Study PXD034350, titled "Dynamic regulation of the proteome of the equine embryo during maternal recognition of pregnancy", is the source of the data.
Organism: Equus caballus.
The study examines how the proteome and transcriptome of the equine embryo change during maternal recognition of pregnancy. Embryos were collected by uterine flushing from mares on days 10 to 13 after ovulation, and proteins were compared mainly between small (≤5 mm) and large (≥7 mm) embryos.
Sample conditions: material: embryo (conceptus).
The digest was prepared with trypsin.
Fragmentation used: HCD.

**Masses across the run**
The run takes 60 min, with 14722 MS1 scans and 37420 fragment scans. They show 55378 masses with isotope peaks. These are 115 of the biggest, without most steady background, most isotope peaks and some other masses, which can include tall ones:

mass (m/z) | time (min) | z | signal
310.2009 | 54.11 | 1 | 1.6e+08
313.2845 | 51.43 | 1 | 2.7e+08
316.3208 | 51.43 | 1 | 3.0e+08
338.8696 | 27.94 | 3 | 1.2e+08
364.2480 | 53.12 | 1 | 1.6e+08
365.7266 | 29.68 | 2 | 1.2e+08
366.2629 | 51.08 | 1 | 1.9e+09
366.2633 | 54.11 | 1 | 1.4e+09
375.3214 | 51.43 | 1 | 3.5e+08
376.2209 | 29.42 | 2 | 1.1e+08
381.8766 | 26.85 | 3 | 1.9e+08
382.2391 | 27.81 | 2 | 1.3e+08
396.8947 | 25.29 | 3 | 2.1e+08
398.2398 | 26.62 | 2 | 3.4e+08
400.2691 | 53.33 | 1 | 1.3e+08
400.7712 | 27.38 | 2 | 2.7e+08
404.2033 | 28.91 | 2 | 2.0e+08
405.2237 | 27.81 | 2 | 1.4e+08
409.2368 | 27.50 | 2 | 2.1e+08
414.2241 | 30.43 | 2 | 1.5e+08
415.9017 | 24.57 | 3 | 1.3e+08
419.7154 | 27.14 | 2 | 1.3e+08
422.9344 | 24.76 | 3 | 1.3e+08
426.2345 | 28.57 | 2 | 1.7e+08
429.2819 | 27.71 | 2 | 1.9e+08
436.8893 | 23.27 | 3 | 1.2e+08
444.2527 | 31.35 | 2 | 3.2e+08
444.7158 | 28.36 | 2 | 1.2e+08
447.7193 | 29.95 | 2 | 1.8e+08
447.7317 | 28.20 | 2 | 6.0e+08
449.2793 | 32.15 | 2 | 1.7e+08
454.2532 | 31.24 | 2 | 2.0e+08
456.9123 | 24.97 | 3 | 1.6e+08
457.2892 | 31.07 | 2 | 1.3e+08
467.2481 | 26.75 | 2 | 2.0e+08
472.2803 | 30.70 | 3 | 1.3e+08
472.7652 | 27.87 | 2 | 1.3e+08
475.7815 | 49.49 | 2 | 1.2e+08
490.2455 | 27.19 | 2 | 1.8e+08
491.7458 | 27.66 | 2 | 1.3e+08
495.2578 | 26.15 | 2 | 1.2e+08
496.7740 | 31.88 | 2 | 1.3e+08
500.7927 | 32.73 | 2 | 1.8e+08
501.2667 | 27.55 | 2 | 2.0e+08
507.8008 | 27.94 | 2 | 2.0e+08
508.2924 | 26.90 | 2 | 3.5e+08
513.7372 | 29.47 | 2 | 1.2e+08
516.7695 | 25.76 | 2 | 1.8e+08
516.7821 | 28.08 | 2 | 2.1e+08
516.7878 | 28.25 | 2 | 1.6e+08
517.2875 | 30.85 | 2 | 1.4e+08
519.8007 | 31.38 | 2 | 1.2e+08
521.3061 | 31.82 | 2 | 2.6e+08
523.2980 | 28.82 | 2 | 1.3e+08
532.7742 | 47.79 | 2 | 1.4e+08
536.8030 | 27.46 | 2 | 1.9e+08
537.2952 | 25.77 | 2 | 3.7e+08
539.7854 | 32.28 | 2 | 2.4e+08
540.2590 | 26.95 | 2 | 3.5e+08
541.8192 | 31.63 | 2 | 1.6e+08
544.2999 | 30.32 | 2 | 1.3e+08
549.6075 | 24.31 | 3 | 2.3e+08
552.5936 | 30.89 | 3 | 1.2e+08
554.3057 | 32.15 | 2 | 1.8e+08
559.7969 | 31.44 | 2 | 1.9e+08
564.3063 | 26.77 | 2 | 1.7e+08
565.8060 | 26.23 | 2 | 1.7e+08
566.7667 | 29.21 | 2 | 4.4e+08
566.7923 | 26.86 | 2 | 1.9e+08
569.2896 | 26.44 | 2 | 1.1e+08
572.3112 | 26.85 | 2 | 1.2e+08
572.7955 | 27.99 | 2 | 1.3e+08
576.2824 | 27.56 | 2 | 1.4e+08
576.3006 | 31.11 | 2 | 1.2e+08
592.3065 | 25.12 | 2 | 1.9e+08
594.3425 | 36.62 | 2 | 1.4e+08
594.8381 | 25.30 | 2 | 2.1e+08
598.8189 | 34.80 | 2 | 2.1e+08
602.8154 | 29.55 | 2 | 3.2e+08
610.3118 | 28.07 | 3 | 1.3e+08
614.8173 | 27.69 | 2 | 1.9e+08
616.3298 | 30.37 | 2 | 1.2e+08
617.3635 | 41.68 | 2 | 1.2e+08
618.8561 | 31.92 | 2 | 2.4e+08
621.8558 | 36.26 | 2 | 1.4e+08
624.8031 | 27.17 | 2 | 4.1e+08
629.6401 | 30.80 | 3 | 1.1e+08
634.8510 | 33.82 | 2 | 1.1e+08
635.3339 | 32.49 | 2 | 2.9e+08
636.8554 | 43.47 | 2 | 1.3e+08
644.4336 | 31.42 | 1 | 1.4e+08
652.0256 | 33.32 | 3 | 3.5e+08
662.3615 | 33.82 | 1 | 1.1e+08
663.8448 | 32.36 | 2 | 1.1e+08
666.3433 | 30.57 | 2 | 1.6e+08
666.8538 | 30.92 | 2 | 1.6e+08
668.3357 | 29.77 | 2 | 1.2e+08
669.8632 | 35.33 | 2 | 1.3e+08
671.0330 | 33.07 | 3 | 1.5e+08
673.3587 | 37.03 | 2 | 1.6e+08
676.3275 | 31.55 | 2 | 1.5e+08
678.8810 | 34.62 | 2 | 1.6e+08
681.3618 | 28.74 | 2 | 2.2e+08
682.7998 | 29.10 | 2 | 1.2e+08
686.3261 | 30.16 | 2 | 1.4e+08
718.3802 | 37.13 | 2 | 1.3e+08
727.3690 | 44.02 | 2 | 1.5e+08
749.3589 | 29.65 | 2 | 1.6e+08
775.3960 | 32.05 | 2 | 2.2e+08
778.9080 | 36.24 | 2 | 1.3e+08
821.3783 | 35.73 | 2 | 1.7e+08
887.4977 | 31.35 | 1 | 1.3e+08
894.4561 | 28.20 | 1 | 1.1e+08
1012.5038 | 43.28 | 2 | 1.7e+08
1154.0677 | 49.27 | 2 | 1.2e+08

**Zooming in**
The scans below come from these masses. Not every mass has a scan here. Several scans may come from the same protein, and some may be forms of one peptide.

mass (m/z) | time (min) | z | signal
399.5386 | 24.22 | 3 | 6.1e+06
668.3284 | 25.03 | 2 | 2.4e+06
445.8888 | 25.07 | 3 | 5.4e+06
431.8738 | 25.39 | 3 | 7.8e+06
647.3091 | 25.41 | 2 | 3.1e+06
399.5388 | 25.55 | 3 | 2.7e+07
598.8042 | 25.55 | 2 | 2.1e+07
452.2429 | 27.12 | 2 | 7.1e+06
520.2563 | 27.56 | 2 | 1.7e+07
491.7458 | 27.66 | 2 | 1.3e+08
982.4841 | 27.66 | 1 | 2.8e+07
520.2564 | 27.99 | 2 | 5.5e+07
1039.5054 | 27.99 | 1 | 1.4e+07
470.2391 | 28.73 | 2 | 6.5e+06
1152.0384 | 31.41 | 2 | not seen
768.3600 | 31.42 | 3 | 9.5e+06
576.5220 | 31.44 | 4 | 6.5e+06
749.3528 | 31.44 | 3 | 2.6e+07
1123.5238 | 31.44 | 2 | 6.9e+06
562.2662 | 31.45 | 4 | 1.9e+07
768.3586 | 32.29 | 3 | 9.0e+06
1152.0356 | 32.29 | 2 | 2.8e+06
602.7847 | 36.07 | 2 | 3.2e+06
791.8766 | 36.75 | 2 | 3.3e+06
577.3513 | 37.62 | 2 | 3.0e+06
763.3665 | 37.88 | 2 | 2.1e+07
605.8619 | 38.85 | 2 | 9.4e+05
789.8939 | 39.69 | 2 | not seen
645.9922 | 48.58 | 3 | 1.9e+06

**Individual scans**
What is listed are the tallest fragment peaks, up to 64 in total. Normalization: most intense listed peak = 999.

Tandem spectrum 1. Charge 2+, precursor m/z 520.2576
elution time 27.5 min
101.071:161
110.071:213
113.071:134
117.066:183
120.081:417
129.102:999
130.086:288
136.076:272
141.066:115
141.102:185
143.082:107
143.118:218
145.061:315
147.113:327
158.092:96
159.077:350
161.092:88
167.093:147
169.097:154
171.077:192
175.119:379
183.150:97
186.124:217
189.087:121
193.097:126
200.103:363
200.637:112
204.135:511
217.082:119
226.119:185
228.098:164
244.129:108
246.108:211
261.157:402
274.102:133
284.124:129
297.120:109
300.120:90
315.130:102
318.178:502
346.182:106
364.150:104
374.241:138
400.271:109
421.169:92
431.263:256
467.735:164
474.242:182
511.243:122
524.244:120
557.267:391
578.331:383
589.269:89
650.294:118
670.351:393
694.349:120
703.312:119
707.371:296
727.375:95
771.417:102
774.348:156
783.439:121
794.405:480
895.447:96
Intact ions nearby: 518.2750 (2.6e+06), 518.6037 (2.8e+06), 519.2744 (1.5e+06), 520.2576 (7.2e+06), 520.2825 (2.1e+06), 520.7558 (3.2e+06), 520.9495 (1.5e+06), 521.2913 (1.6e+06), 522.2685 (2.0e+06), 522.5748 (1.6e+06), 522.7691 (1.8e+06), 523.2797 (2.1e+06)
Explained peaks: 147.113 is y1 +K | 261.157 is y2 +N | 374.241 is y3 +L | 707.371 is y5 +E(cam)F | 794.405 is y6 +S | 895.447 is y7 +T | 145.061 is b2 +SG | 246.108 is b3 +T | 129.102 is y1-H2O | 130.086 is y1-NH3 | 244.129 is y2-NH3 | 467.735 is y8-H2O(2+) | 228.098 is b3-H2O | 315.130 is b4-H2O | 117.066 is a2 | 421.169 is SE(cam)F internal | 120.081 is F immonium
Best candidate: SGTSE(cam)FLNK
Match confidence: unlikely
Alternative assignments: none
From: Endoplasmin (HSP90B1, A0A9L0T291), if the peptide is right

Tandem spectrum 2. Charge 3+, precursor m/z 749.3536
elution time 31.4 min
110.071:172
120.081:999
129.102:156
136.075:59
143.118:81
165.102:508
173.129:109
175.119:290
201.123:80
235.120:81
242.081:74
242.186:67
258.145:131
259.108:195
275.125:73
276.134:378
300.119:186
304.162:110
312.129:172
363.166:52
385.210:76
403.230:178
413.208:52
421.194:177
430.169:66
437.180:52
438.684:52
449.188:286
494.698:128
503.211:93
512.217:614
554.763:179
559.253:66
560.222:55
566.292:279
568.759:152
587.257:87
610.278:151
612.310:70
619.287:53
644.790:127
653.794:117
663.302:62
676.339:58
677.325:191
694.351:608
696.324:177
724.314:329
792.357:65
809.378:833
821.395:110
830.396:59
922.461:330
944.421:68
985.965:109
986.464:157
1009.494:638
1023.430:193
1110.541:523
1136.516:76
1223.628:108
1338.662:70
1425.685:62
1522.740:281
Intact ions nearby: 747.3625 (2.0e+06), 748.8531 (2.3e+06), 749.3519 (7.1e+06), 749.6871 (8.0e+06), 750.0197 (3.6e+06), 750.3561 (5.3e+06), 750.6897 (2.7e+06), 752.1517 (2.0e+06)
Explained peaks: 175.119 is y1 +R | 304.162 is y2 +E | 403.230 is y3 +V | 566.292 is y4 +Y | 694.351 is y5 +Q | 809.378 is y6 +D | 922.461 is y7 +L | 1009.494 is y8 +S | 1110.541 is y9 +T | 1223.628 is y10 +I | 1338.662 is y11 +D | 1425.685 is y12 +S | 1522.740 is y13 +P | 830.396 is y14(2+) +H | 985.965 is y17(2+) +SSH | 276.134 is b2 +FQ | 363.166 is b3 +S | 587.257 is b5 +SH | 724.314 is b6 +H | 1023.430 is b9 +PSD | 512.217 is b9(2+) | 1136.516 is b10 +I | 568.759 is b10(2+) | 619.287 is b11(2+) +T | 676.339 is y5-H2O | 677.325 is y5-NH3 | 792.357 is y6-NH3 | 821.395 is y14-H2O(2+) | 259.108 is b2-NH3 | 503.211 is b9-H2O(2+) | 610.278 is b11-H2O(2+) | 653.794 is b12-H2O(2+) | 696.324 is a6 | 173.129 is SL-CO internal | 201.123 is SL internal | 235.120 is HP internal | 275.125 is HH internal | 300.119 is PSD internal | 312.129 is SSH internal | 437.180 is HPSD internal | 449.188 is SSHH internal | 110.071 is H immonium | 120.081 is F immonium | 136.075 is Y immonium | 986.464 is y17(2+) 13C
Best candidate: FQSSHHPSDITSLDQYVER
Match confidence: confident
Alternative assignments: none
From: Endoplasmin (HSP90B1, A0A9L0T291)

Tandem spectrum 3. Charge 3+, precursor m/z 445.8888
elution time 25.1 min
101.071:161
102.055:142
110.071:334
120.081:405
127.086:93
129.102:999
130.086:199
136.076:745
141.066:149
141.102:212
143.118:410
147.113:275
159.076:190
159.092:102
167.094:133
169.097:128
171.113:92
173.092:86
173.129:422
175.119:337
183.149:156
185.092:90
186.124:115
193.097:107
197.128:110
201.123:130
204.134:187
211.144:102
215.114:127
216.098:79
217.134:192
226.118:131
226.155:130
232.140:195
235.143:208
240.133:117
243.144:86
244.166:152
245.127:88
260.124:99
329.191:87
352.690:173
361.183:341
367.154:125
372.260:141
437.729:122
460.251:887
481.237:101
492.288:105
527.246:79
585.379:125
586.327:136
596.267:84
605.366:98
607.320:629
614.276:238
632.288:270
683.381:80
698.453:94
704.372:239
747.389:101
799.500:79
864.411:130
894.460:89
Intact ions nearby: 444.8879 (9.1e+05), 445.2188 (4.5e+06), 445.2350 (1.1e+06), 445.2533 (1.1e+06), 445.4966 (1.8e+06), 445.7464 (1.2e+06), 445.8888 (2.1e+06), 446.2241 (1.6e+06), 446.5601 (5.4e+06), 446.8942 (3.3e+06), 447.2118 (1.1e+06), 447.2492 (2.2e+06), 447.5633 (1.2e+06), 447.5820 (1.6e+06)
Explained peaks: 175.119 is y1 +R | 361.183 is y2 +E(cam) | 460.251 is y3 +V | 607.320 is y4 +F | 704.372 is y5 +P | 352.690 is y5(2+) | 632.288 is b6 | 240.133 is b2-H2O | 527.246 is b5-H2O | 614.276 is b6-H2O | 102.055 is E immonium | 120.081 is F immonium
Best candidate: KEAESSPFVE(cam)R
Match confidence: possible
Alternative assignments: none
From: Endoplasmin (HSP90B1, A0A9L0T291), if the peptide is right

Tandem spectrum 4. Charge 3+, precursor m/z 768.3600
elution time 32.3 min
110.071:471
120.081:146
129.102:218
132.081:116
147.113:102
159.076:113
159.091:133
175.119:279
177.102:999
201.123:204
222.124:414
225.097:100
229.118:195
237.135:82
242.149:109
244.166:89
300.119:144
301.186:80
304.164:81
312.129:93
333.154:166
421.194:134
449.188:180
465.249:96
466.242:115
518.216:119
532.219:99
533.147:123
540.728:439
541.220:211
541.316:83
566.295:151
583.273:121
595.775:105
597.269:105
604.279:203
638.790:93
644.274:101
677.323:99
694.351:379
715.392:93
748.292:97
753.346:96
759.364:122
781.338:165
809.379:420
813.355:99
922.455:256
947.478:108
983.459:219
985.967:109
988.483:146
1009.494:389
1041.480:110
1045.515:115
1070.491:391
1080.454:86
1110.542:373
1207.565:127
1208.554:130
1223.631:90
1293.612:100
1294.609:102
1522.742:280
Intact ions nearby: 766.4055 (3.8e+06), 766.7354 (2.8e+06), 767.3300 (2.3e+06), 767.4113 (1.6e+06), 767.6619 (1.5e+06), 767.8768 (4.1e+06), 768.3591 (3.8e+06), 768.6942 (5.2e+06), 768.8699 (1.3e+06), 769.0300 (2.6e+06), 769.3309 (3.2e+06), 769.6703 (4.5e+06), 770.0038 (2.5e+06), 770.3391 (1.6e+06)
Relative to scan 2, this peptide measures about 57.02 Da heavier. Shared peaks include scan 2's y5, y6, y7, y8, y9, y10, y13 and y17(2+). Moved by the same mass, divided by the ion's charge: that scan's b2 to 333.154, b5 to 644.274, b6 to 781.338, b9 to 1080.454, b9(2+) to 540.728.
Explained peaks: 175.119 is y1 +R | 304.164 is y2 +E | 566.295 is y4 +YV | 694.351 is y5 +Q | 809.379 is y6 +D | 922.455 is y7 +L | 1009.494 is y8 +S | 1110.542 is y9 +T | 1223.631 is y10 +I | 1522.742 is y13 +PSD | 985.967 is y17(2+) | 333.154 is b2 +(cam)-FQ | 644.274 is b5 +SSH | 781.338 is b6 +H | 1080.454 is b9 +PSD | 540.728 is b9(2+) | 597.269 is b10(2+) +I | 677.323 is y5-NH3 | 1041.480 is y18-NH3(2+) | 532.219 is b9-NH3(2+) | 638.790 is b11-H2O(2+) | 177.102 is a1 | 753.346 is a6 | 201.123 is SL internal | 225.097 is SH internal | 229.118 is DI internal | 300.119 is PSD internal | 312.129 is SSH internal | 449.188 is SSHH internal | 110.071 is H immonium | 120.081 is F immonium
Best candidate: (cam)-FQSSHHPSDITSLDQYVER
Match confidence: likely
Alternative assignments: none
From: Endoplasmin (HSP90B1, A0A9L0T291), if the peptide is right

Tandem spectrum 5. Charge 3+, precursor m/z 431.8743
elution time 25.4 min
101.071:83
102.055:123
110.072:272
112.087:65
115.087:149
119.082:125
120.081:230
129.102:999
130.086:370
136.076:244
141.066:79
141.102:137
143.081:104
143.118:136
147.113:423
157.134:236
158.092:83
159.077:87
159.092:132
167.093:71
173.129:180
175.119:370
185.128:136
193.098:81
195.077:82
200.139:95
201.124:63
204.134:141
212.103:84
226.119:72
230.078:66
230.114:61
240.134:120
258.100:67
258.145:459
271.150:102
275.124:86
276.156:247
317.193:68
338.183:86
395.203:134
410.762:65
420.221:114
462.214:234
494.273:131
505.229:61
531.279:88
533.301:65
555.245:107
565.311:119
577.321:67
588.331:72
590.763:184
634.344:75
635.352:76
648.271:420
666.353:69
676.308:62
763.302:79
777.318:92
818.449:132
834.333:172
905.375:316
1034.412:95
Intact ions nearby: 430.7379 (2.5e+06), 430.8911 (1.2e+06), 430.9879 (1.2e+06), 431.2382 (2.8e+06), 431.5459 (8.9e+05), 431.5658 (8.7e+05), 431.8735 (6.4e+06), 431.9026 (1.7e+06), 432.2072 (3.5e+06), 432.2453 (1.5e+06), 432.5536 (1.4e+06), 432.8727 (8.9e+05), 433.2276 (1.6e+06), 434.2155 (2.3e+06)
Explained peaks: 147.113 is y1 +K | 276.156 is y2 +E | 505.229 is y4 +ND | 462.214 is y7(2+) +FRD | 555.245 is y9(2+) +AD | 590.763 is y10(2+) +A | 185.128 is b2 +IA | 395.203 is b7(2+) | 129.102 is y1-H2O | 130.086 is y1-NH3 | 258.145 is y2-H2O | 157.134 is a2 | 102.055 is E immonium | 112.087 is R-NH3 immonium | 120.081 is F immonium
Best candidate: IAADFRDNDEK
Match confidence: confident
Alternative assignments: none
From: Heat shock protein 105 kDa (HSPH1, A0A5F5PI06)

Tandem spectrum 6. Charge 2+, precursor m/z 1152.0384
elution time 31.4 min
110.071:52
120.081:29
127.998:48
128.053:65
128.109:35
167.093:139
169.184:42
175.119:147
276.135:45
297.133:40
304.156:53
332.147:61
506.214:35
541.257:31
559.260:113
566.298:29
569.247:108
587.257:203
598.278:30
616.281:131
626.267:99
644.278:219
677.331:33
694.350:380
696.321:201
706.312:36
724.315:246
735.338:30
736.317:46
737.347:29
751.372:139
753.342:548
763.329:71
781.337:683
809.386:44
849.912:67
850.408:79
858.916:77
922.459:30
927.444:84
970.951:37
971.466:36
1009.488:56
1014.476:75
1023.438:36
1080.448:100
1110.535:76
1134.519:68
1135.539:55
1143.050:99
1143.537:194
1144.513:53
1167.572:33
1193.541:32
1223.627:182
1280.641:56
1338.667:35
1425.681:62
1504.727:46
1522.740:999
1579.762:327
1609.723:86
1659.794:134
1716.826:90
Against scan 2, the neutral mass is about 57.02 Da heavier. Shared peaks include that scan's y6, y7, y8, y9, y10, y11, y12 and y13. Moved by the same mass, divided by the ion's charge: that scan's b6 to 781.337, b9 to 1080.448, b10 to 1193.541, y14(2+) to 858.916, y17(2+) to 1014.476.
Explained peaks: 175.119 is y1 +R | 304.156 is y2 +E | 566.298 is y4 +YV | 694.350 is y5 +Q | 809.386 is y6 +D | 922.459 is y7 +L | 1009.488 is y8 +S | 1110.535 is y9 +T | 1223.627 is y10 +I | 1338.667 is y11 +D | 1425.681 is y12 +S | 1522.740 is y13 +P | 1716.826 is y14 +H(cam) | 858.916 is y14(2+) | 927.444 is y15(2+) +H | 970.951 is y16(2+) +S | 1014.476 is y17(2+) +S | 276.135 is b2 +FQ | 587.257 is b5 +SSH | 781.337 is b6 +H(cam) | 1080.448 is b9 +PSD | 1193.541 is b10 +I | 1609.723 is b14 | 677.331 is y5-NH3 | 1504.727 is y13-H2O | 849.912 is y14-H2O(2+) | 850.408 is y14-NH3(2+) | 569.247 is b5-H2O | 763.329 is b6-H2O | 559.260 is a5 | 753.342 is a6 | 1143.050 is precursor-H2O(2+) | 1143.537 is precursor-NH3(2+) | 332.147 is HH(cam) internal | 506.214 is SSHH(cam) internal | 110.071 is H immonium | 120.081 is F immonium
Best candidate: FQSSHH(cam)PSDITSLDQYVER
Match confidence: possible
Alternative assignments: FQSSH(cam)HPSDITSLDQYVER, unlikely
These differ only in where the modification sits.
From: Endoplasmin (HSP90B1, A0A9L0T291), if the peptide is right

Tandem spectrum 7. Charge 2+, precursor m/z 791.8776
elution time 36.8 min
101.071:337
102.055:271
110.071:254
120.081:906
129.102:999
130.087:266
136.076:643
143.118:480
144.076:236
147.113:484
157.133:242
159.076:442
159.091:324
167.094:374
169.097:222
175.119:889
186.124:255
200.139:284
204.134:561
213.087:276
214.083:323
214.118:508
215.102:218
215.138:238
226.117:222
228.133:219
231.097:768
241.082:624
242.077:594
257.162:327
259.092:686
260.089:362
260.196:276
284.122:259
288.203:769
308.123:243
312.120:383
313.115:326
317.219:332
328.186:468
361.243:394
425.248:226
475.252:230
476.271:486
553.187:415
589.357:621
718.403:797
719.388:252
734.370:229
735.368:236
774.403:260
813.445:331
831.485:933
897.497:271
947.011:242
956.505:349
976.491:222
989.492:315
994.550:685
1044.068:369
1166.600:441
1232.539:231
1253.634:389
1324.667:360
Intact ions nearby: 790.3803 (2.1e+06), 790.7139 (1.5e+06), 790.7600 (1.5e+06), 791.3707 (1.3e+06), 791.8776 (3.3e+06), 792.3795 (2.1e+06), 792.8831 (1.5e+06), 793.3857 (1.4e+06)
Explained peaks: 147.113 is y1 +K | 260.196 is y2 +I | 361.243 is y3 +T | 476.271 is y4 +D | 589.357 is y5 +L | 718.403 is y6 +E | 831.485 is y7 +L | 994.550 is y8 +Y | 1166.600 is y9 +D(cam) | 1253.634 is y10 +S | 1324.667 is y11 +A | 259.092 is b2 +EE | 129.102 is y1-H2O | 130.087 is y1-NH3 | 241.082 is b2-H2O | 312.120 is b3-H2O | 102.055 is a1 | 231.097 is a2 | 136.076 is Y immonium
Best candidate: EEASD(cam)YLELDTIK
Match confidence: probable
Alternative assignments: none
From: Endoplasmin (HSP90B1, A0A9L0T291)

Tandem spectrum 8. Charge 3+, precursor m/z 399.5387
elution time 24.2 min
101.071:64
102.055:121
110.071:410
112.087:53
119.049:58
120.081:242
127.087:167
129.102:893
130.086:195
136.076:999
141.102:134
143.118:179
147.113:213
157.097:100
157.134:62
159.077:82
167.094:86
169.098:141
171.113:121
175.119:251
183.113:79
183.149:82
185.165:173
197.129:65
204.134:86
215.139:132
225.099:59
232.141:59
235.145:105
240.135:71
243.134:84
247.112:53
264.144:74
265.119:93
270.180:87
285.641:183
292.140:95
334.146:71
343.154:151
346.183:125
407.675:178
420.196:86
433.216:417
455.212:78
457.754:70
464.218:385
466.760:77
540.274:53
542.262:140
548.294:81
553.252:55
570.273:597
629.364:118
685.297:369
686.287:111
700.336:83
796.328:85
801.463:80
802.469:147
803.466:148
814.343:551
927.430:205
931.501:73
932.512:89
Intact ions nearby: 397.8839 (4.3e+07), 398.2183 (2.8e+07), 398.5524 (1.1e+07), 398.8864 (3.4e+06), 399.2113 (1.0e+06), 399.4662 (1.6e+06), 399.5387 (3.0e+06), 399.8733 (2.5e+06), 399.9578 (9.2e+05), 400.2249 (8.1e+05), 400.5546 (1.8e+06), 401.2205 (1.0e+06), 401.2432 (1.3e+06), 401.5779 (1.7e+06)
Explained peaks: none made
Best candidate: no peptide assigned

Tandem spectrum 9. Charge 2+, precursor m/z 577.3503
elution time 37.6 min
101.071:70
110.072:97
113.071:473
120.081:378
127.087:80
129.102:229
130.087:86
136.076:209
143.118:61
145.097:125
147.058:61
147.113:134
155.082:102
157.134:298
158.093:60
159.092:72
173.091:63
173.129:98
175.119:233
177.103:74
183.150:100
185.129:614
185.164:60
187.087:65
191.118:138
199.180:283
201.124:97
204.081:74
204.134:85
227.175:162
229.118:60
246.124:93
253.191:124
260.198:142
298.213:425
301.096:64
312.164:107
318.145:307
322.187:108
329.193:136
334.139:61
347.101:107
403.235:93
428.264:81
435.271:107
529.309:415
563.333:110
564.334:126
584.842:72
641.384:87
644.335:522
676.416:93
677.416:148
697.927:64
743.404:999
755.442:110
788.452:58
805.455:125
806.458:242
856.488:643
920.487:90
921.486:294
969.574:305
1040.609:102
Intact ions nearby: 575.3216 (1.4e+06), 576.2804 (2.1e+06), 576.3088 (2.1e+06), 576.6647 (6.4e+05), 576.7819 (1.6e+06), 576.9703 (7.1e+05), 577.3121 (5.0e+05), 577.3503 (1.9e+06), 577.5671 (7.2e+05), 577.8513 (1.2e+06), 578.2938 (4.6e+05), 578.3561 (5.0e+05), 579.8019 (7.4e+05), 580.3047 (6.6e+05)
Explained peaks: 175.119 is y1 +R | 329.193 is y3 +GP | 428.264 is y4 +V | 529.309 is y5 +T | 644.335 is y6 +D | 743.404 is y7 +V | 856.488 is y8 +L | 969.574 is y9 +L | 1040.609 is y10 +A | 185.129 is b2 +LA | 298.213 is b3 +L | 158.093 is y1-NH3 | 312.164 is y3-NH3 | 157.134 is a2 | 127.087 is GP-CO internal | 155.082 is GP internal | 173.129 is TV-CO internal | 199.180 is LL-CO internal | 201.124 is TV internal | 227.175 is LL internal
Best candidate: LALLVDTVGPR
Match confidence: confident
Alternative assignments: none
From: Carboxypeptidase Q (CPQ, A0A9L0SPE8)

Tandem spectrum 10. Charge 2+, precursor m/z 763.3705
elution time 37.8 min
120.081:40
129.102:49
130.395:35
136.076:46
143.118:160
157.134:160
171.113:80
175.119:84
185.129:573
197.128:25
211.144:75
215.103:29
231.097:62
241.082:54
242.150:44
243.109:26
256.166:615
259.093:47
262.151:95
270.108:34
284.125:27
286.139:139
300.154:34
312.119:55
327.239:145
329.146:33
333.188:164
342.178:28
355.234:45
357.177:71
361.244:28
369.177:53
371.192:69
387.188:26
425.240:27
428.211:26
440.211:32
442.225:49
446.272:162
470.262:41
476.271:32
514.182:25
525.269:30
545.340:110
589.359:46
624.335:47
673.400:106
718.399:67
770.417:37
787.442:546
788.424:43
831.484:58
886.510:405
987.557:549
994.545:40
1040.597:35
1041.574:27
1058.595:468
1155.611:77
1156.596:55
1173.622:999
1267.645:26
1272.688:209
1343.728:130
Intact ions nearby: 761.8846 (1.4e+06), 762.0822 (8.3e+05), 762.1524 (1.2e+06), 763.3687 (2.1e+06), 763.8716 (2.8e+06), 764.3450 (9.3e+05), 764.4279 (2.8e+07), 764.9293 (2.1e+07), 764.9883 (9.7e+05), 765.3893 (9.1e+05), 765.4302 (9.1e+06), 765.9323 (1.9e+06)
Against scan 7, this peptide measures about 57.01 Da lighter. The peaks in common include scan 7's b2, y3, y4, y5, y6, y7 and y8. Moved by the same mass: scan 7's y11 to 1267.645.
Explained peaks: 361.244 is y3 +TIK | 476.271 is y4 +D | 589.359 is y5 +L | 718.399 is y6 +E | 831.484 is y7 +L | 994.545 is y8 +Y | 1267.645 is y11 +ASD | 259.093 is b2 +EE | 129.102 is y1-H2O | 241.082 is b2-H2O | 312.119 is b3-H2O | 514.182 is b5-H2O | 231.097 is a2 | 136.076 is Y immonium
Best candidate: EEASDYLELDTIK
Match confidence: probable
Alternative assignments: none
From: Endoplasmin (HSP90B1, A0A9L0T291)

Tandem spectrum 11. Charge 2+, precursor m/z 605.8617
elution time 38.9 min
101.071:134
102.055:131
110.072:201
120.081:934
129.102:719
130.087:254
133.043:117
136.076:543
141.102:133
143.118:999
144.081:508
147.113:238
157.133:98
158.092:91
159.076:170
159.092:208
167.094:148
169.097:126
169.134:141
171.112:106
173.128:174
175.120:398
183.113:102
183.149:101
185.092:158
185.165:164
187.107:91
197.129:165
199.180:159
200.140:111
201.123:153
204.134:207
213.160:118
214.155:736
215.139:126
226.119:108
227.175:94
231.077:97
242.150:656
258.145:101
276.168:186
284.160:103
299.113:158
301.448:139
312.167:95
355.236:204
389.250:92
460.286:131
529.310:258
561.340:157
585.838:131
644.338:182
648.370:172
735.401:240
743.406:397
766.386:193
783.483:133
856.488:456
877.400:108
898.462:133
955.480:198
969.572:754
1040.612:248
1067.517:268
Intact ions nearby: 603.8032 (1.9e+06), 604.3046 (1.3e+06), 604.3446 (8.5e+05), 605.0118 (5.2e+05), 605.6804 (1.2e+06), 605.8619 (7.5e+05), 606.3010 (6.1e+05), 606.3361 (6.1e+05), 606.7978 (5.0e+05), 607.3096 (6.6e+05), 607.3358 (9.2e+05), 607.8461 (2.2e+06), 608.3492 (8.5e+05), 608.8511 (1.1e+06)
Against scan 9, the neutral mass is about 57.02 Da heavier. The peaks in common include that scan's y1, y5, y6, y7, y8, y9 and y10. Moved by the same mass: scan 9's b2 to 242.150, b3 to 355.236.
Explained peaks: 175.120 is y1 +R | 529.310 is y5 | 644.338 is y6 +D | 743.406 is y7 +V | 856.488 is y8 +L | 969.572 is y9 +L | 1040.612 is y10 +A | 171.112 is b1 +(cam)-L | 242.150 is b2 +A | 355.236 is b3 +L | 158.092 is y1-NH3 | 312.167 is y3-NH3 | 143.118 is a1 | 214.155 is a2 | 258.145 is TVG internal
Best candidate: (cam)-LALLVDTVGPR
Match confidence: probable
Alternative assignments: none
From: Carboxypeptidase Q (CPQ, A0A9L0SPE8)

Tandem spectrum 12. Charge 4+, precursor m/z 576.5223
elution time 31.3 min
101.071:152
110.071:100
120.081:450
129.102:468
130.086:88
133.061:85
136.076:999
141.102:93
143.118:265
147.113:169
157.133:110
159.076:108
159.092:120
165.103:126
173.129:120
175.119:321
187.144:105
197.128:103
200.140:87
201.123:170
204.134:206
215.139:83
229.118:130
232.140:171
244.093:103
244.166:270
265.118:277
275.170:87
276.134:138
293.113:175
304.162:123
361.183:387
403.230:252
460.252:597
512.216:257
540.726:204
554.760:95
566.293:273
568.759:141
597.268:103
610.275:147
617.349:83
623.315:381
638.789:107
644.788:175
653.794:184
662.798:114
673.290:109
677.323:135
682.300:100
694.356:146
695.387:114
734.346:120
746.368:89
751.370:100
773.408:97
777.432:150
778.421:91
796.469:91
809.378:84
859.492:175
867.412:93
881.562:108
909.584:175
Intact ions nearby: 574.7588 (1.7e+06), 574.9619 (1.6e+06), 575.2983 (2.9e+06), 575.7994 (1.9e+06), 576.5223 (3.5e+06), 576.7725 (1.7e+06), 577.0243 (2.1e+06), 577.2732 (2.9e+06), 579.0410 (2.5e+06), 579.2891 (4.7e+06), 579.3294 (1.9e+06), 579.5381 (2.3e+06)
Explained peaks: 175.119 is y1 +R | 304.162 is y2 +E | 403.230 is y3 +V | 566.293 is y4 +Y | 694.356 is y5 +Q | 809.378 is y6 +D | 276.134 is b2 +FQ | 540.726 is b9(2+) | 597.268 is b10(2+) +I | 677.323 is y5-NH3 | 638.789 is b11-H2O(2+) | 682.300 is b12-H2O(2+) | 101.071 is Q immonium | 110.071 is H immonium | 120.081 is F immonium | 136.076 is Y immonium
Best candidate: FQSSHH(cam)PSDITSLDQYVER
Match confidence: unlikely
Alternative assignments: FQSSH(cam)HPSDITSLDQYVER, unlikely; FQSSHHPSD(cam)ITSLDQYVER, unlikely; FQSSHHPSDITSLDQYVE(cam)R, unlikely
These differ only in where the modification sits.
From: Endoplasmin (HSP90B1, A0A9L0T291), if the peptide is right

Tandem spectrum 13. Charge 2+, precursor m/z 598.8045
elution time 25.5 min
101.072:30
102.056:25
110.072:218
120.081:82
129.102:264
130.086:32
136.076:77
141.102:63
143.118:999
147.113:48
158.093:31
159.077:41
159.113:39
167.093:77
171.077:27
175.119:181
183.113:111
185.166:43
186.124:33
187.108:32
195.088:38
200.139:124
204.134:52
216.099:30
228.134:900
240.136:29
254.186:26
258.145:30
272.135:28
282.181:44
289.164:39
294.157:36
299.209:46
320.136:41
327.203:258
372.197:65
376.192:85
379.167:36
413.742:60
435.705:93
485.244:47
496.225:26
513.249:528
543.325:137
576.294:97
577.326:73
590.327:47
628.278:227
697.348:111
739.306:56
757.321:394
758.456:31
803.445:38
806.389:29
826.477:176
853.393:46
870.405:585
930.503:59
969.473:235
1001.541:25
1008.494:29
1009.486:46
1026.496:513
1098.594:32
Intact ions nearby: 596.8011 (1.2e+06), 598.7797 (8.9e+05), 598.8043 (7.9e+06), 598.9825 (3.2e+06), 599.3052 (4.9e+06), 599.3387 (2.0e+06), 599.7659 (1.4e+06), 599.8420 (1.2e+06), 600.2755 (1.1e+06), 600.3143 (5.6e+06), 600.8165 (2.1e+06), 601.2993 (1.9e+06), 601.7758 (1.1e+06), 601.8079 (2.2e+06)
Explained peaks: 175.119 is y1 +R | 289.164 is y2 +N | 376.192 is y3 +S | 513.249 is y4 +H | 628.278 is y5 +D | 757.321 is y6 +E | 379.167 is y6(2+) | 870.405 is y7 +I | 435.705 is y7(2+) | 969.473 is y8 +V | 485.244 is y8(2+) | 1026.496 is y9 +G | 228.134 is b2 +(cam)-LG | 327.203 is b3 +V | 158.093 is y1-NH3 | 272.135 is y2-NH3 | 496.225 is y4-NH3 | 739.306 is y6-H2O | 1008.494 is y9-H2O | 143.118 is a1 | 200.139 is a2 | 299.209 is a3 | 102.056 is E immonium | 110.072 is H immonium
Best candidate: (cam)-LGVIEDHSNR
Match confidence: probable
Alternative assignments: none
From: Endoplasmin (HSP90B1, A0A9L0T291)

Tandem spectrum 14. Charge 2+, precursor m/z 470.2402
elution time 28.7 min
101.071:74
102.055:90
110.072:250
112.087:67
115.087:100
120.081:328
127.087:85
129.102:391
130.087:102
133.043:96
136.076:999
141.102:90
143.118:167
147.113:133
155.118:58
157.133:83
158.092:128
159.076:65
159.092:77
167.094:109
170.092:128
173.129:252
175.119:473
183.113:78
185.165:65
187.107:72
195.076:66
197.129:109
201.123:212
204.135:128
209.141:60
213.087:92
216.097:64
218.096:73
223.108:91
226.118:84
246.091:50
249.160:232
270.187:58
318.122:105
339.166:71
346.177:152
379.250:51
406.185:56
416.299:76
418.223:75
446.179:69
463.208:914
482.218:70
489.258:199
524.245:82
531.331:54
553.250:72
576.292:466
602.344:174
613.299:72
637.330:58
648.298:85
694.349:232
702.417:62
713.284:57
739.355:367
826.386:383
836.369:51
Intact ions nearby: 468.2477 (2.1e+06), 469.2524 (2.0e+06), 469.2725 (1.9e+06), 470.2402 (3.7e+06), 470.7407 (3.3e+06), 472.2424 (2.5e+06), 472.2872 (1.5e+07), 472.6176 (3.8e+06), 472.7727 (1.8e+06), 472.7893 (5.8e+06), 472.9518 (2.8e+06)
Explained peaks: 175.119 is y1 +R | 406.185 is y3 +AC(cam) | 463.208 is y4 +G | 576.292 is y5 +I | 739.355 is y6 +Y | 826.386 is y7 +S | 201.123 is b2 +LS | 158.092 is y1-NH3 | 318.122 is y2-NH3 | 446.179 is y4-NH3 | 183.113 is b2-H2O | 346.177 is b3-H2O | 173.129 is a2 | 112.087 is R-NH3 immonium | 133.043 is C(cam) immonium | 136.076 is Y immonium
Best candidate: LSYIGAC(cam)R
Match confidence: confident
Alternative assignments: none
From: OCIA domain containing 2 (OCIAD2, A0A9L0RI58)

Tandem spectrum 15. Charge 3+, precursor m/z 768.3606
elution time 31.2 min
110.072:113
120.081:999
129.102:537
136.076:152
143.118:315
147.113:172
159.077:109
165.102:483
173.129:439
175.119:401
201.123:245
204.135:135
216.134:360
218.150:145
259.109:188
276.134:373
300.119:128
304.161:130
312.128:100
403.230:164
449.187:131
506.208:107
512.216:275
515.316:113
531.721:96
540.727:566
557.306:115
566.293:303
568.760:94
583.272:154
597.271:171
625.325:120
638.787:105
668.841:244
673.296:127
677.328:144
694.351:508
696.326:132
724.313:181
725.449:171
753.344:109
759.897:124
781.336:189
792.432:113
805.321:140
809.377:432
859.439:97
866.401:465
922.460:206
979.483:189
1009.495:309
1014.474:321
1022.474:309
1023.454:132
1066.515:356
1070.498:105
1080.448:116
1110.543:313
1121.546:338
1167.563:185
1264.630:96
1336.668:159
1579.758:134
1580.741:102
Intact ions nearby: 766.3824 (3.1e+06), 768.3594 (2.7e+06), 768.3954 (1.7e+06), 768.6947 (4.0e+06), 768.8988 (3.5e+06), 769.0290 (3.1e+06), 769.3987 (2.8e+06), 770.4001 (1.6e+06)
Explained peaks: 175.119 is y1 +R | 304.161 is y2 +E | 403.230 is y3 +V | 566.293 is y4 +Y | 694.351 is y5 +Q | 809.377 is y6 +D | 922.460 is y7 +L | 1009.495 is y8 +S | 1110.543 is y9 +T | 1579.758 is y13 | 1014.474 is y17(2+) | 276.134 is b2 +FQ | 724.313 is b6 | 1080.448 is b9 +PSD(cam) | 540.727 is b9(2+) | 597.271 is b10(2+) +I | 677.328 is y5-NH3 | 259.109 is b2-NH3 | 531.721 is b9-H2O(2+) | 638.787 is b11-H2O(2+) | 173.129 is SL-CO internal | 201.123 is SL internal | 312.128 is SSH internal | 449.187 is SSHH internal | 110.072 is H immonium | 120.081 is F immonium | 136.076 is Y immonium
Best candidate: FQSSHHPSD(cam)ITSLDQYVER
Match confidence: possible
Alternative assignments: FQSSHH(cam)PSDITSLDQYVER, unlikely; FQSSH(cam)HPSDITSLDQYVER, unlikely
These differ only in where the modification sits.
From: Endoplasmin (HSP90B1, A0A9L0T291), if the peptide is right

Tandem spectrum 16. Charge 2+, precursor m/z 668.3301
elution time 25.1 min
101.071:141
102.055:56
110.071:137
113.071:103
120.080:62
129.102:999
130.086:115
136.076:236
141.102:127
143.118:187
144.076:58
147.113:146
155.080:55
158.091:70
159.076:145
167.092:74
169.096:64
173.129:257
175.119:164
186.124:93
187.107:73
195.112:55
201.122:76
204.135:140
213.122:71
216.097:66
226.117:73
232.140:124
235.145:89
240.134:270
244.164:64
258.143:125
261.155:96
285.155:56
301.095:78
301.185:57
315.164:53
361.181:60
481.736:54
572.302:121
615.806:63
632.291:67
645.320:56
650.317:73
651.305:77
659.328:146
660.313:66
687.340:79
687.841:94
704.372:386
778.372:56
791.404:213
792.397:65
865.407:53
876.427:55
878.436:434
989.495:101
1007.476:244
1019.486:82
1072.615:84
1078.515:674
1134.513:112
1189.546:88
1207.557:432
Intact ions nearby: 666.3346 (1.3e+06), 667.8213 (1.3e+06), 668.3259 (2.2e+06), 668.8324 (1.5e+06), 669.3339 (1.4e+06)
Explained peaks: 175.119 is y1 +R | 361.181 is y2 +E(cam) | 704.372 is y5 +PFV | 791.404 is y6 +S | 878.436 is y7 +S | 1007.476 is y8 +E | 1078.515 is y9 +A | 1207.557 is y10 +E | 258.143 is b2 +KE | 632.291 is b6 | 158.091 is y1-NH3 | 687.340 is y5-NH3 | 1189.546 is y10-H2O | 240.134 is b2-H2O | 301.185 is a3 | 659.328 is precursor-H2O(2+) | 102.055 is E immonium | 120.080 is F immonium
Best candidate: KEAESSPFVE(cam)R
Match confidence: likely
Alternative assignments: none
From: Endoplasmin (HSP90B1, A0A9L0T291), if the peptide is right

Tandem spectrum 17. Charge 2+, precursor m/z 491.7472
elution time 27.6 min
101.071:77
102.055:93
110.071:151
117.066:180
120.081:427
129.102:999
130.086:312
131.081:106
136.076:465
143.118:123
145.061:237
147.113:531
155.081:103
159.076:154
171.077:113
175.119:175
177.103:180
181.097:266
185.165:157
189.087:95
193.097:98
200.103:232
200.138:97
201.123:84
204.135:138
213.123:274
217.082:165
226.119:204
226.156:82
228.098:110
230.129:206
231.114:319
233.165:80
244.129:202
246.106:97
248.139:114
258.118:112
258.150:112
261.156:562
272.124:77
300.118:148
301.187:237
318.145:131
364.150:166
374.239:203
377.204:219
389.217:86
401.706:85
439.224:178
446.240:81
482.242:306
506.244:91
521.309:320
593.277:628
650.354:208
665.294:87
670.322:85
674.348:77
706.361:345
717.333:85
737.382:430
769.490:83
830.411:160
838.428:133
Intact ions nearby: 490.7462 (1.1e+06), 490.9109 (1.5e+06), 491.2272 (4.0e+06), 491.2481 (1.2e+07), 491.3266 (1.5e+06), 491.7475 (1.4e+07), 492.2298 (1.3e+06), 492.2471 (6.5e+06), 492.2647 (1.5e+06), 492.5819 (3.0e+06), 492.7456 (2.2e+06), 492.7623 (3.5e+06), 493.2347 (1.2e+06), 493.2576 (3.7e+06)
Explained peaks: 147.113 is y1 +K | 261.156 is y2 +N | 374.239 is y3 +L | 521.309 is y4 +F | 650.354 is y5 +E | 737.382 is y6 +S | 838.428 is y7 +T | 145.061 is b2 +SG | 246.106 is b3 +T | 129.102 is y1-H2O | 130.086 is y1-NH3 | 244.129 is y2-NH3 | 439.224 is y8-H2O(2+) | 228.098 is b3-H2O | 117.066 is a2 | 364.150 is SEF internal | 102.055 is E immonium | 120.081 is F immonium
Best candidate: SGTSEFLNK
Match confidence: confident
Alternative assignments: none
From: Endoplasmin (HSP90B1, A0A9L0T291)

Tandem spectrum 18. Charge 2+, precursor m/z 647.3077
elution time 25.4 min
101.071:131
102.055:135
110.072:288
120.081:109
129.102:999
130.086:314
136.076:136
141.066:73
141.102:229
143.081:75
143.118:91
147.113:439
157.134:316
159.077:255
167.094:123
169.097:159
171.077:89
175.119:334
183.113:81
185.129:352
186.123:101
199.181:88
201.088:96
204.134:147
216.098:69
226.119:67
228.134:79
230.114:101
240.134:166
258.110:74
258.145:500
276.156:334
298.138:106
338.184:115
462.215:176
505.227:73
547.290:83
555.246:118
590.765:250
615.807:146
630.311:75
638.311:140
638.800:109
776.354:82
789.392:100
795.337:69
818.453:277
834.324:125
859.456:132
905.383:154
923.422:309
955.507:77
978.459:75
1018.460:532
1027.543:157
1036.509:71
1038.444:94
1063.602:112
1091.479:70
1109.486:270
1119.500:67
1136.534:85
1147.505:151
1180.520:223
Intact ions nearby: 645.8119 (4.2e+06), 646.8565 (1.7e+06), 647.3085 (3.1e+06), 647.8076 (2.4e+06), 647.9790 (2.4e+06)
Same neutral mass as scan 5, at another charge and at about the same time. Shared peaks include scan 5's b2, y1, y2, y4, y7(2+), y9(2+) and y10(2+).
Explained peaks: 147.113 is y1 +K | 276.156 is y2 +E | 505.227 is y4 +ND | 776.354 is y6 +RD | 923.422 is y7 +F | 462.215 is y7(2+) | 1038.444 is y8 +D | 1109.486 is y9 +A | 555.246 is y9(2+) | 1180.520 is y10 +A | 590.765 is y10(2+) | 185.129 is b2 +IA | 789.392 is b7 | 1018.460 is b9 +ND | 1147.505 is b10 +E | 129.102 is y1-H2O | 130.086 is y1-NH3 | 258.145 is y2-H2O | 1091.479 is y9-H2O | 157.134 is a2 | 1119.500 is a10 | 638.800 is precursor-NH3(2+) | 143.081 is AA internal | 258.110 is AAD internal | 102.055 is E immonium | 120.081 is F immonium
Best candidate: IAADFRDNDEK
Match confidence: confident
Alternative assignments: none
From: Heat shock protein 105 kDa (HSPH1, A0A5F5PI06)

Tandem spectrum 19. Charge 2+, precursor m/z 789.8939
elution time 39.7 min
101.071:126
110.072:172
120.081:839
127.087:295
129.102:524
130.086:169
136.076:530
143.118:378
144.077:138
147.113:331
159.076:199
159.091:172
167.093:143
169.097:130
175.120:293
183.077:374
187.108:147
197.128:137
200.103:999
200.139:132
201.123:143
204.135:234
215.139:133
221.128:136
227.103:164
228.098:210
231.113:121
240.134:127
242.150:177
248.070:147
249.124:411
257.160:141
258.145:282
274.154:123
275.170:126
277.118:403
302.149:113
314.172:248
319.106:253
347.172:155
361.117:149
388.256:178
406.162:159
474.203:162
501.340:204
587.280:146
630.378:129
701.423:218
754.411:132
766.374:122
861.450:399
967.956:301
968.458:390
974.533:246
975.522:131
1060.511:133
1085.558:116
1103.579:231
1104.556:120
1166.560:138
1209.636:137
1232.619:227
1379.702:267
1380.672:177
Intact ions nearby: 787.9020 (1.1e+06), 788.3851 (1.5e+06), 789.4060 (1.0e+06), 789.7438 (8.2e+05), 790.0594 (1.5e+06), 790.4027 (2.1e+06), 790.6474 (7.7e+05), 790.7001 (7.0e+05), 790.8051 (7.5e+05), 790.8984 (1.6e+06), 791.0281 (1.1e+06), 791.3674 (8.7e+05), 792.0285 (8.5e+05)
Explained peaks: 147.113 is y1 +K | 275.170 is y2 +Q | 388.256 is y3 +L | 501.340 is y4 +L | 630.378 is y5 +E | 701.423 is y6 +A | 861.450 is y7 +C(cam) | 974.533 is y8 +L | 1103.579 is y9 +E | 1232.619 is y10 +E | 1379.702 is y11 +F | 200.103 is b2 +AQ | 347.172 is b3 +F | 129.102 is y1-H2O | 130.086 is y1-NH3 | 257.160 is y2-H2O | 258.145 is y2-NH3 | 1085.558 is y9-H2O | 183.077 is b2-NH3 | 314.172 is AEL internal | 361.117 is C(cam)AE internal | 406.162 is FEE internal | 474.203 is ELC(cam)A internal | 101.071 is Q immonium | 120.081 is F immonium
Best candidate: AQFEELC(cam)AELLQK
Match confidence: confident
Alternative assignments: none
From: Heat shock protein 105 kDa (HSPH1, A0A5F5PI06)

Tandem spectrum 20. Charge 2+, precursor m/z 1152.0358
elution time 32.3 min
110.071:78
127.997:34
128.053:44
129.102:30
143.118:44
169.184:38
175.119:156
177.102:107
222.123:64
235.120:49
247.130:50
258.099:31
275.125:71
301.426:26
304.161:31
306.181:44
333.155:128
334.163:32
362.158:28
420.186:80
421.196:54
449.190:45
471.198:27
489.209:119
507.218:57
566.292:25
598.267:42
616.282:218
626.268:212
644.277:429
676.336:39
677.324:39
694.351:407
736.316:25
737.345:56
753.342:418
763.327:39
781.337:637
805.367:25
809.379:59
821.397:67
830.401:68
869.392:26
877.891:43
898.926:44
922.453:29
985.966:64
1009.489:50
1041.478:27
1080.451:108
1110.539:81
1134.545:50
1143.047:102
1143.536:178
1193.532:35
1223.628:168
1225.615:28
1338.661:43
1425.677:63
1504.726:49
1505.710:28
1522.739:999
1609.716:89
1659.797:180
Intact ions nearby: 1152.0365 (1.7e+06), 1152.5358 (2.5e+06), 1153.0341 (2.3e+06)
Against scan 2, the neutral mass is about 57.02 Da heavier. Recurring here: that scan's y8, y9, y10, y11, y12, y13, y14(2+) and y17(2+). Shifted by that mass: scan 2's b2 to 333.155, b3 to 420.186, b5 to 644.277, b6 to 781.337, b9 to 1080.451.
Explained peaks: 175.119 is y1 +R | 304.161 is y2 +E | 566.292 is y4 +YV | 694.351 is y5 +Q | 809.379 is y6 +D | 922.453 is y7 +L | 1009.489 is y8 +S | 1110.539 is y9 +T | 1223.628 is y10 +I | 1338.661 is y11 +D | 1425.677 is y12 +S | 1522.739 is y13 +P | 1659.797 is y14 +H | 830.401 is y14(2+) | 898.926 is y15(2+) +H | 985.966 is y17(2+) +SS | 333.155 is b2 +(cam)-FQ | 420.186 is b3 +S | 507.218 is b4 +S | 644.277 is b5 +H | 781.337 is b6 +H | 1080.451 is b9 +PSD | 1193.532 is b10 +I | 1609.716 is b14 | 805.367 is b14(2+) | 869.392 is b15(2+) +Q | 676.336 is y5-H2O | 677.324 is y5-NH3 | 1504.726 is y13-H2O | 1505.710 is y13-NH3 | 821.397 is y14-H2O(2+) | 1041.478 is y18-NH3(2+) | 489.209 is b4-H2O | 626.268 is b5-H2O | 763.327 is b6-H2O | 177.102 is a1 | 616.282 is a5 | 753.342 is a6 | 1143.536 is precursor-NH3(2+) | 235.120 is HP internal | 247.130 is HH-CO internal | 275.125 is HH internal | 362.158 is SHH internal | 449.190 is SSHH internal | 110.071 is H immonium
Best candidate: (cam)-FQSSHHPSDITSLDQYVER
Match confidence: likely
Alternative assignments: none
From: Endoplasmin (HSP90B1, A0A9L0T291), if the peptide is right

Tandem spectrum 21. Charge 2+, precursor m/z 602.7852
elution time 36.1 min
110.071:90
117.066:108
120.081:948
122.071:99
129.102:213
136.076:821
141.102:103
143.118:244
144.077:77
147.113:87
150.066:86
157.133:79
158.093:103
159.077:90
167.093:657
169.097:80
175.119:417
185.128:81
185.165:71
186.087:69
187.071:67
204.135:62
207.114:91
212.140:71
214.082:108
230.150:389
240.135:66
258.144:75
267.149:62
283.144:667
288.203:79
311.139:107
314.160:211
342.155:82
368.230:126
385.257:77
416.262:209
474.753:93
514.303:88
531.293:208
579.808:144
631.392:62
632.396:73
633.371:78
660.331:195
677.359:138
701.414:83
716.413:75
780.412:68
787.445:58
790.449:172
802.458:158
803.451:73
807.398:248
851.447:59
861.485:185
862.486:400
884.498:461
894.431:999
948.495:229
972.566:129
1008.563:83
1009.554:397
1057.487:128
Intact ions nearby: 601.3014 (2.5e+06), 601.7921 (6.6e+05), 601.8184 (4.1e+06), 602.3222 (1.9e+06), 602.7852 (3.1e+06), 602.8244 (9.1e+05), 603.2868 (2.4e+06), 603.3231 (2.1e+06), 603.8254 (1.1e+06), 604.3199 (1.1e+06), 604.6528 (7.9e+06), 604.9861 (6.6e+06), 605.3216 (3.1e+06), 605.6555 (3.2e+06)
Explained peaks: 175.119 is y1 +R | 288.203 is y2 +L | 416.262 is y3 +Q | 531.293 is y4 +D | 660.331 is y5 +E | 807.398 is y6 +F | 894.431 is y7 +S | 1057.487 is y8 +Y | 311.139 is b2 +FY | 158.093 is y1-NH3 | 283.144 is a2 | 120.081 is F immonium | 136.076 is Y immonium
Best candidate: FYSFEDQLR
Match confidence: confident
Alternative assignments: none
From: OCIA domain containing 2 (OCIAD2, A0A9L0RI58)

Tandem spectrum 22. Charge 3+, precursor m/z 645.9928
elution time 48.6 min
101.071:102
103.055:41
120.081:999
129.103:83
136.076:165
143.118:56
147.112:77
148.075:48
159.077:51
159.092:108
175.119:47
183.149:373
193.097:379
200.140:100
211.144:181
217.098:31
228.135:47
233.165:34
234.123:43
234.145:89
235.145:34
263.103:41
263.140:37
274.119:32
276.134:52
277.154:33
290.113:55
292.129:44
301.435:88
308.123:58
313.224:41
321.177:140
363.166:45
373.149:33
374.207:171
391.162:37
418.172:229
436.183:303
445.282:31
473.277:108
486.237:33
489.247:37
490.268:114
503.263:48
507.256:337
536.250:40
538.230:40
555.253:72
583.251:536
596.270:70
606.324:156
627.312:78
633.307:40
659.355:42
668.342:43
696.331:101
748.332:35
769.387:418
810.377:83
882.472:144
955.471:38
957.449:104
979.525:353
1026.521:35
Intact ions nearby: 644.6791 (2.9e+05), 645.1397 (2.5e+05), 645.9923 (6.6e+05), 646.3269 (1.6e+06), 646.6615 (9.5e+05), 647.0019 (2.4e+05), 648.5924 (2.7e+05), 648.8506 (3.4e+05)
Explained peaks: 147.112 is y1 +K | 234.145 is y2 +S | 321.177 is y3 +S | 507.256 is y4 +W | 606.324 is y5 +V | 769.387 is y6 +Y | 882.472 is y7 +I | 979.525 is y8 +P | 490.268 is y8(2+) | 308.123 is b2 +(cam)-YS | 436.183 is b3 +Q | 583.251 is b4 +F | 696.331 is b5 +I | 810.377 is b6 +N | 957.449 is b7 +F | 129.103 is y1-H2O | 489.247 is y4-H2O | 290.113 is b2-H2O | 418.172 is b3-H2O | 193.097 is a1 | 555.253 is a4 | 668.342 is a5 | 183.149 is PI-CO internal | 200.140 is IN-CO internal | 211.144 is PI internal | 228.135 is IN internal | 235.145 is YV-CO internal | 263.140 is YV internal | 274.119 is WS internal | 276.134 is QF internal | 277.154 is IY internal | 363.166 is SQF internal | 374.207 is PIY internal | 473.277 is PIYV internal | 503.263 is QFIN internal | 536.250 is YVWS internal | 659.355 is PIYVW internal | 101.071 is Q immonium | 120.081 is F immonium | 136.076 is Y immonium | 159.092 is W immonium
Best candidate: (cam)-YSQFINFPIYVWSSK
Match confidence: likely
Alternative assignments: none
From: Endoplasmin (HSP90B1, A0A9L0T291), if the peptide is right

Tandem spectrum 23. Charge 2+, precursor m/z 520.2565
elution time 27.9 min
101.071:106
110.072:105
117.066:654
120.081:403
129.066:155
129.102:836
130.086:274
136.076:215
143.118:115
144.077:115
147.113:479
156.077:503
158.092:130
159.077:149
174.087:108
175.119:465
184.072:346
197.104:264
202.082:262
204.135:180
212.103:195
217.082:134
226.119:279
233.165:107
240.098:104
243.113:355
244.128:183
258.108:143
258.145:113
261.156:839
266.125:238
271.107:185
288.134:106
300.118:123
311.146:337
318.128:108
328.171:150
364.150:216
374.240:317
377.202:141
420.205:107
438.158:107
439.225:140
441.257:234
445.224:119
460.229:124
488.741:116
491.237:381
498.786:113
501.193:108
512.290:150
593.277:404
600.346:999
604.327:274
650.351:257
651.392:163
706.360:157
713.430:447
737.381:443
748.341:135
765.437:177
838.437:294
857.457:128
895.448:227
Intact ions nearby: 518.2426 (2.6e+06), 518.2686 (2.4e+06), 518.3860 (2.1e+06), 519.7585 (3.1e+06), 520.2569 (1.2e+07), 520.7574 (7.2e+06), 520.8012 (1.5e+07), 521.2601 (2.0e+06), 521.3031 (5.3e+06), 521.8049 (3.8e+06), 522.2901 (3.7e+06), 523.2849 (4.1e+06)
Compared with scan 17, this peptide measures about 57.02 Da heavier. The peaks in common include scan 17's y1, y2, y3, y5, y6 and y7. Shifted by that mass: that scan's b2 to 202.082.
Explained peaks: 147.113 is y1 +K | 261.156 is y2 +N | 374.240 is y3 +L | 650.351 is y5 +EF | 737.381 is y6 +S | 838.437 is y7 +T | 895.448 is y8 +G | 202.082 is b2 +(cam)-SG | 129.102 is y1-H2O | 130.086 is y1-NH3 | 244.128 is y2-NH3 | 439.225 is y8-H2O(2+) | 184.072 is b2-H2O | 501.193 is b5-H2O | 117.066 is a1 | 174.087 is a2 | 300.118 is TSE-H2O internal | 318.128 is TSE internal | 364.150 is SEF internal | 120.081 is F immonium
Best candidate: (cam)-SGTSEFLNK
Match confidence: probable
Alternative assignments: none
From: Endoplasmin (HSP90B1, A0A9L0T291)

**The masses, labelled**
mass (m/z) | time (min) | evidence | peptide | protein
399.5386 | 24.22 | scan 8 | no label | -
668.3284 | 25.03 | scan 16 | KEAESSPFVE(cam)R (uncertain) | HSP90B1, if the peptide is right
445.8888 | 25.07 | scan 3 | KEAESSPFVE(cam)R (uncertain) | HSP90B1, if the peptide is right
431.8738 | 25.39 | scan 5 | IAADFRDNDEK | HSPH1
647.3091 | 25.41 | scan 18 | IAADFRDNDEK | HSPH1
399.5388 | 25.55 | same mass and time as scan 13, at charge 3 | (cam)-LGVIEDHSNR | HSP90B1
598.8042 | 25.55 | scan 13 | (cam)-LGVIEDHSNR | HSP90B1
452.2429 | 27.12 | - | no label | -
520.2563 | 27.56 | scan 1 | SGTSE(cam)FLNK (only a guess) | HSP90B1, if the peptide is right
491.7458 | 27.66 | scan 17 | SGTSEFLNK | HSP90B1
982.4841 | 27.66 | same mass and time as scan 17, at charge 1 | SGTSEFLNK | HSP90B1
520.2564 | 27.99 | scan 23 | (cam)-SGTSEFLNK | HSP90B1
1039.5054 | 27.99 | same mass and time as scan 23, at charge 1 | (cam)-SGTSEFLNK | HSP90B1
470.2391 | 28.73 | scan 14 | LSYIGAC(cam)R | OCIAD2
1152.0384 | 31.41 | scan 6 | FQSSHH(cam)PSDITSLDQYVER (uncertain) | HSP90B1, if the peptide is right
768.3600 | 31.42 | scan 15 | FQSSHHPSD(cam)ITSLDQYVER (only a guess) | HSP90B1, if the peptide is right
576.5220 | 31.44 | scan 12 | FQSSHH(cam)PSDITSLDQYVER (only a guess) | HSP90B1, if the peptide is right
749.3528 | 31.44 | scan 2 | FQSSHHPSDITSLDQYVER | HSP90B1
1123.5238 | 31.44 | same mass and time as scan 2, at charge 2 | FQSSHHPSDITSLDQYVER | HSP90B1
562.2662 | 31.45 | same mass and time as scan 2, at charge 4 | FQSSHHPSDITSLDQYVER | HSP90B1
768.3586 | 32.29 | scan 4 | (cam)-FQSSHHPSDITSLDQYVER (uncertain) | HSP90B1, if the peptide is right
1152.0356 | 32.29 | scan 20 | (cam)-FQSSHHPSDITSLDQYVER (uncertain) | HSP90B1, if the peptide is right
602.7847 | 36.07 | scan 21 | FYSFEDQLR | OCIAD2
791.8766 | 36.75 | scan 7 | EEASD(cam)YLELDTIK | HSP90B1
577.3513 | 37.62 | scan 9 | LALLVDTVGPR | CPQ
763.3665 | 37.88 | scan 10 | EEASDYLELDTIK | HSP90B1
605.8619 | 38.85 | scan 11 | (cam)-LALLVDTVGPR | CPQ
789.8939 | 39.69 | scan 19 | AQFEELC(cam)AELLQK | HSPH1
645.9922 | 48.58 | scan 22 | (cam)-YSQFINFPIYVWSSK (uncertain) | HSP90B1, if the peptide is right

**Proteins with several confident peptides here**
- Scans 2, 7, 10, 13, 17 and 23: 4 peptides of Endoplasmin (HSP90B1, A0A9L0T291). These scans cover residues 169-177, 253-265, 494-503 and 512-530 of its 814 residues. Scans 1, 3, 4, 6, 12, 15, 16, 20 and 22 may belong here too.
- Scans 5, 18 and 19: 2 peptides of Heat shock protein 105 kDa (HSPH1, A0A5F5PI06). These scans cover residues 314-326 and 740-750 of its 869 residues.
- Scans 14 and 21: 2 peptides of OCIA domain containing 2 (OCIAD2, A0A9L0RI58). These scans cover residues 121-128 and 131-139 of its 175 residues.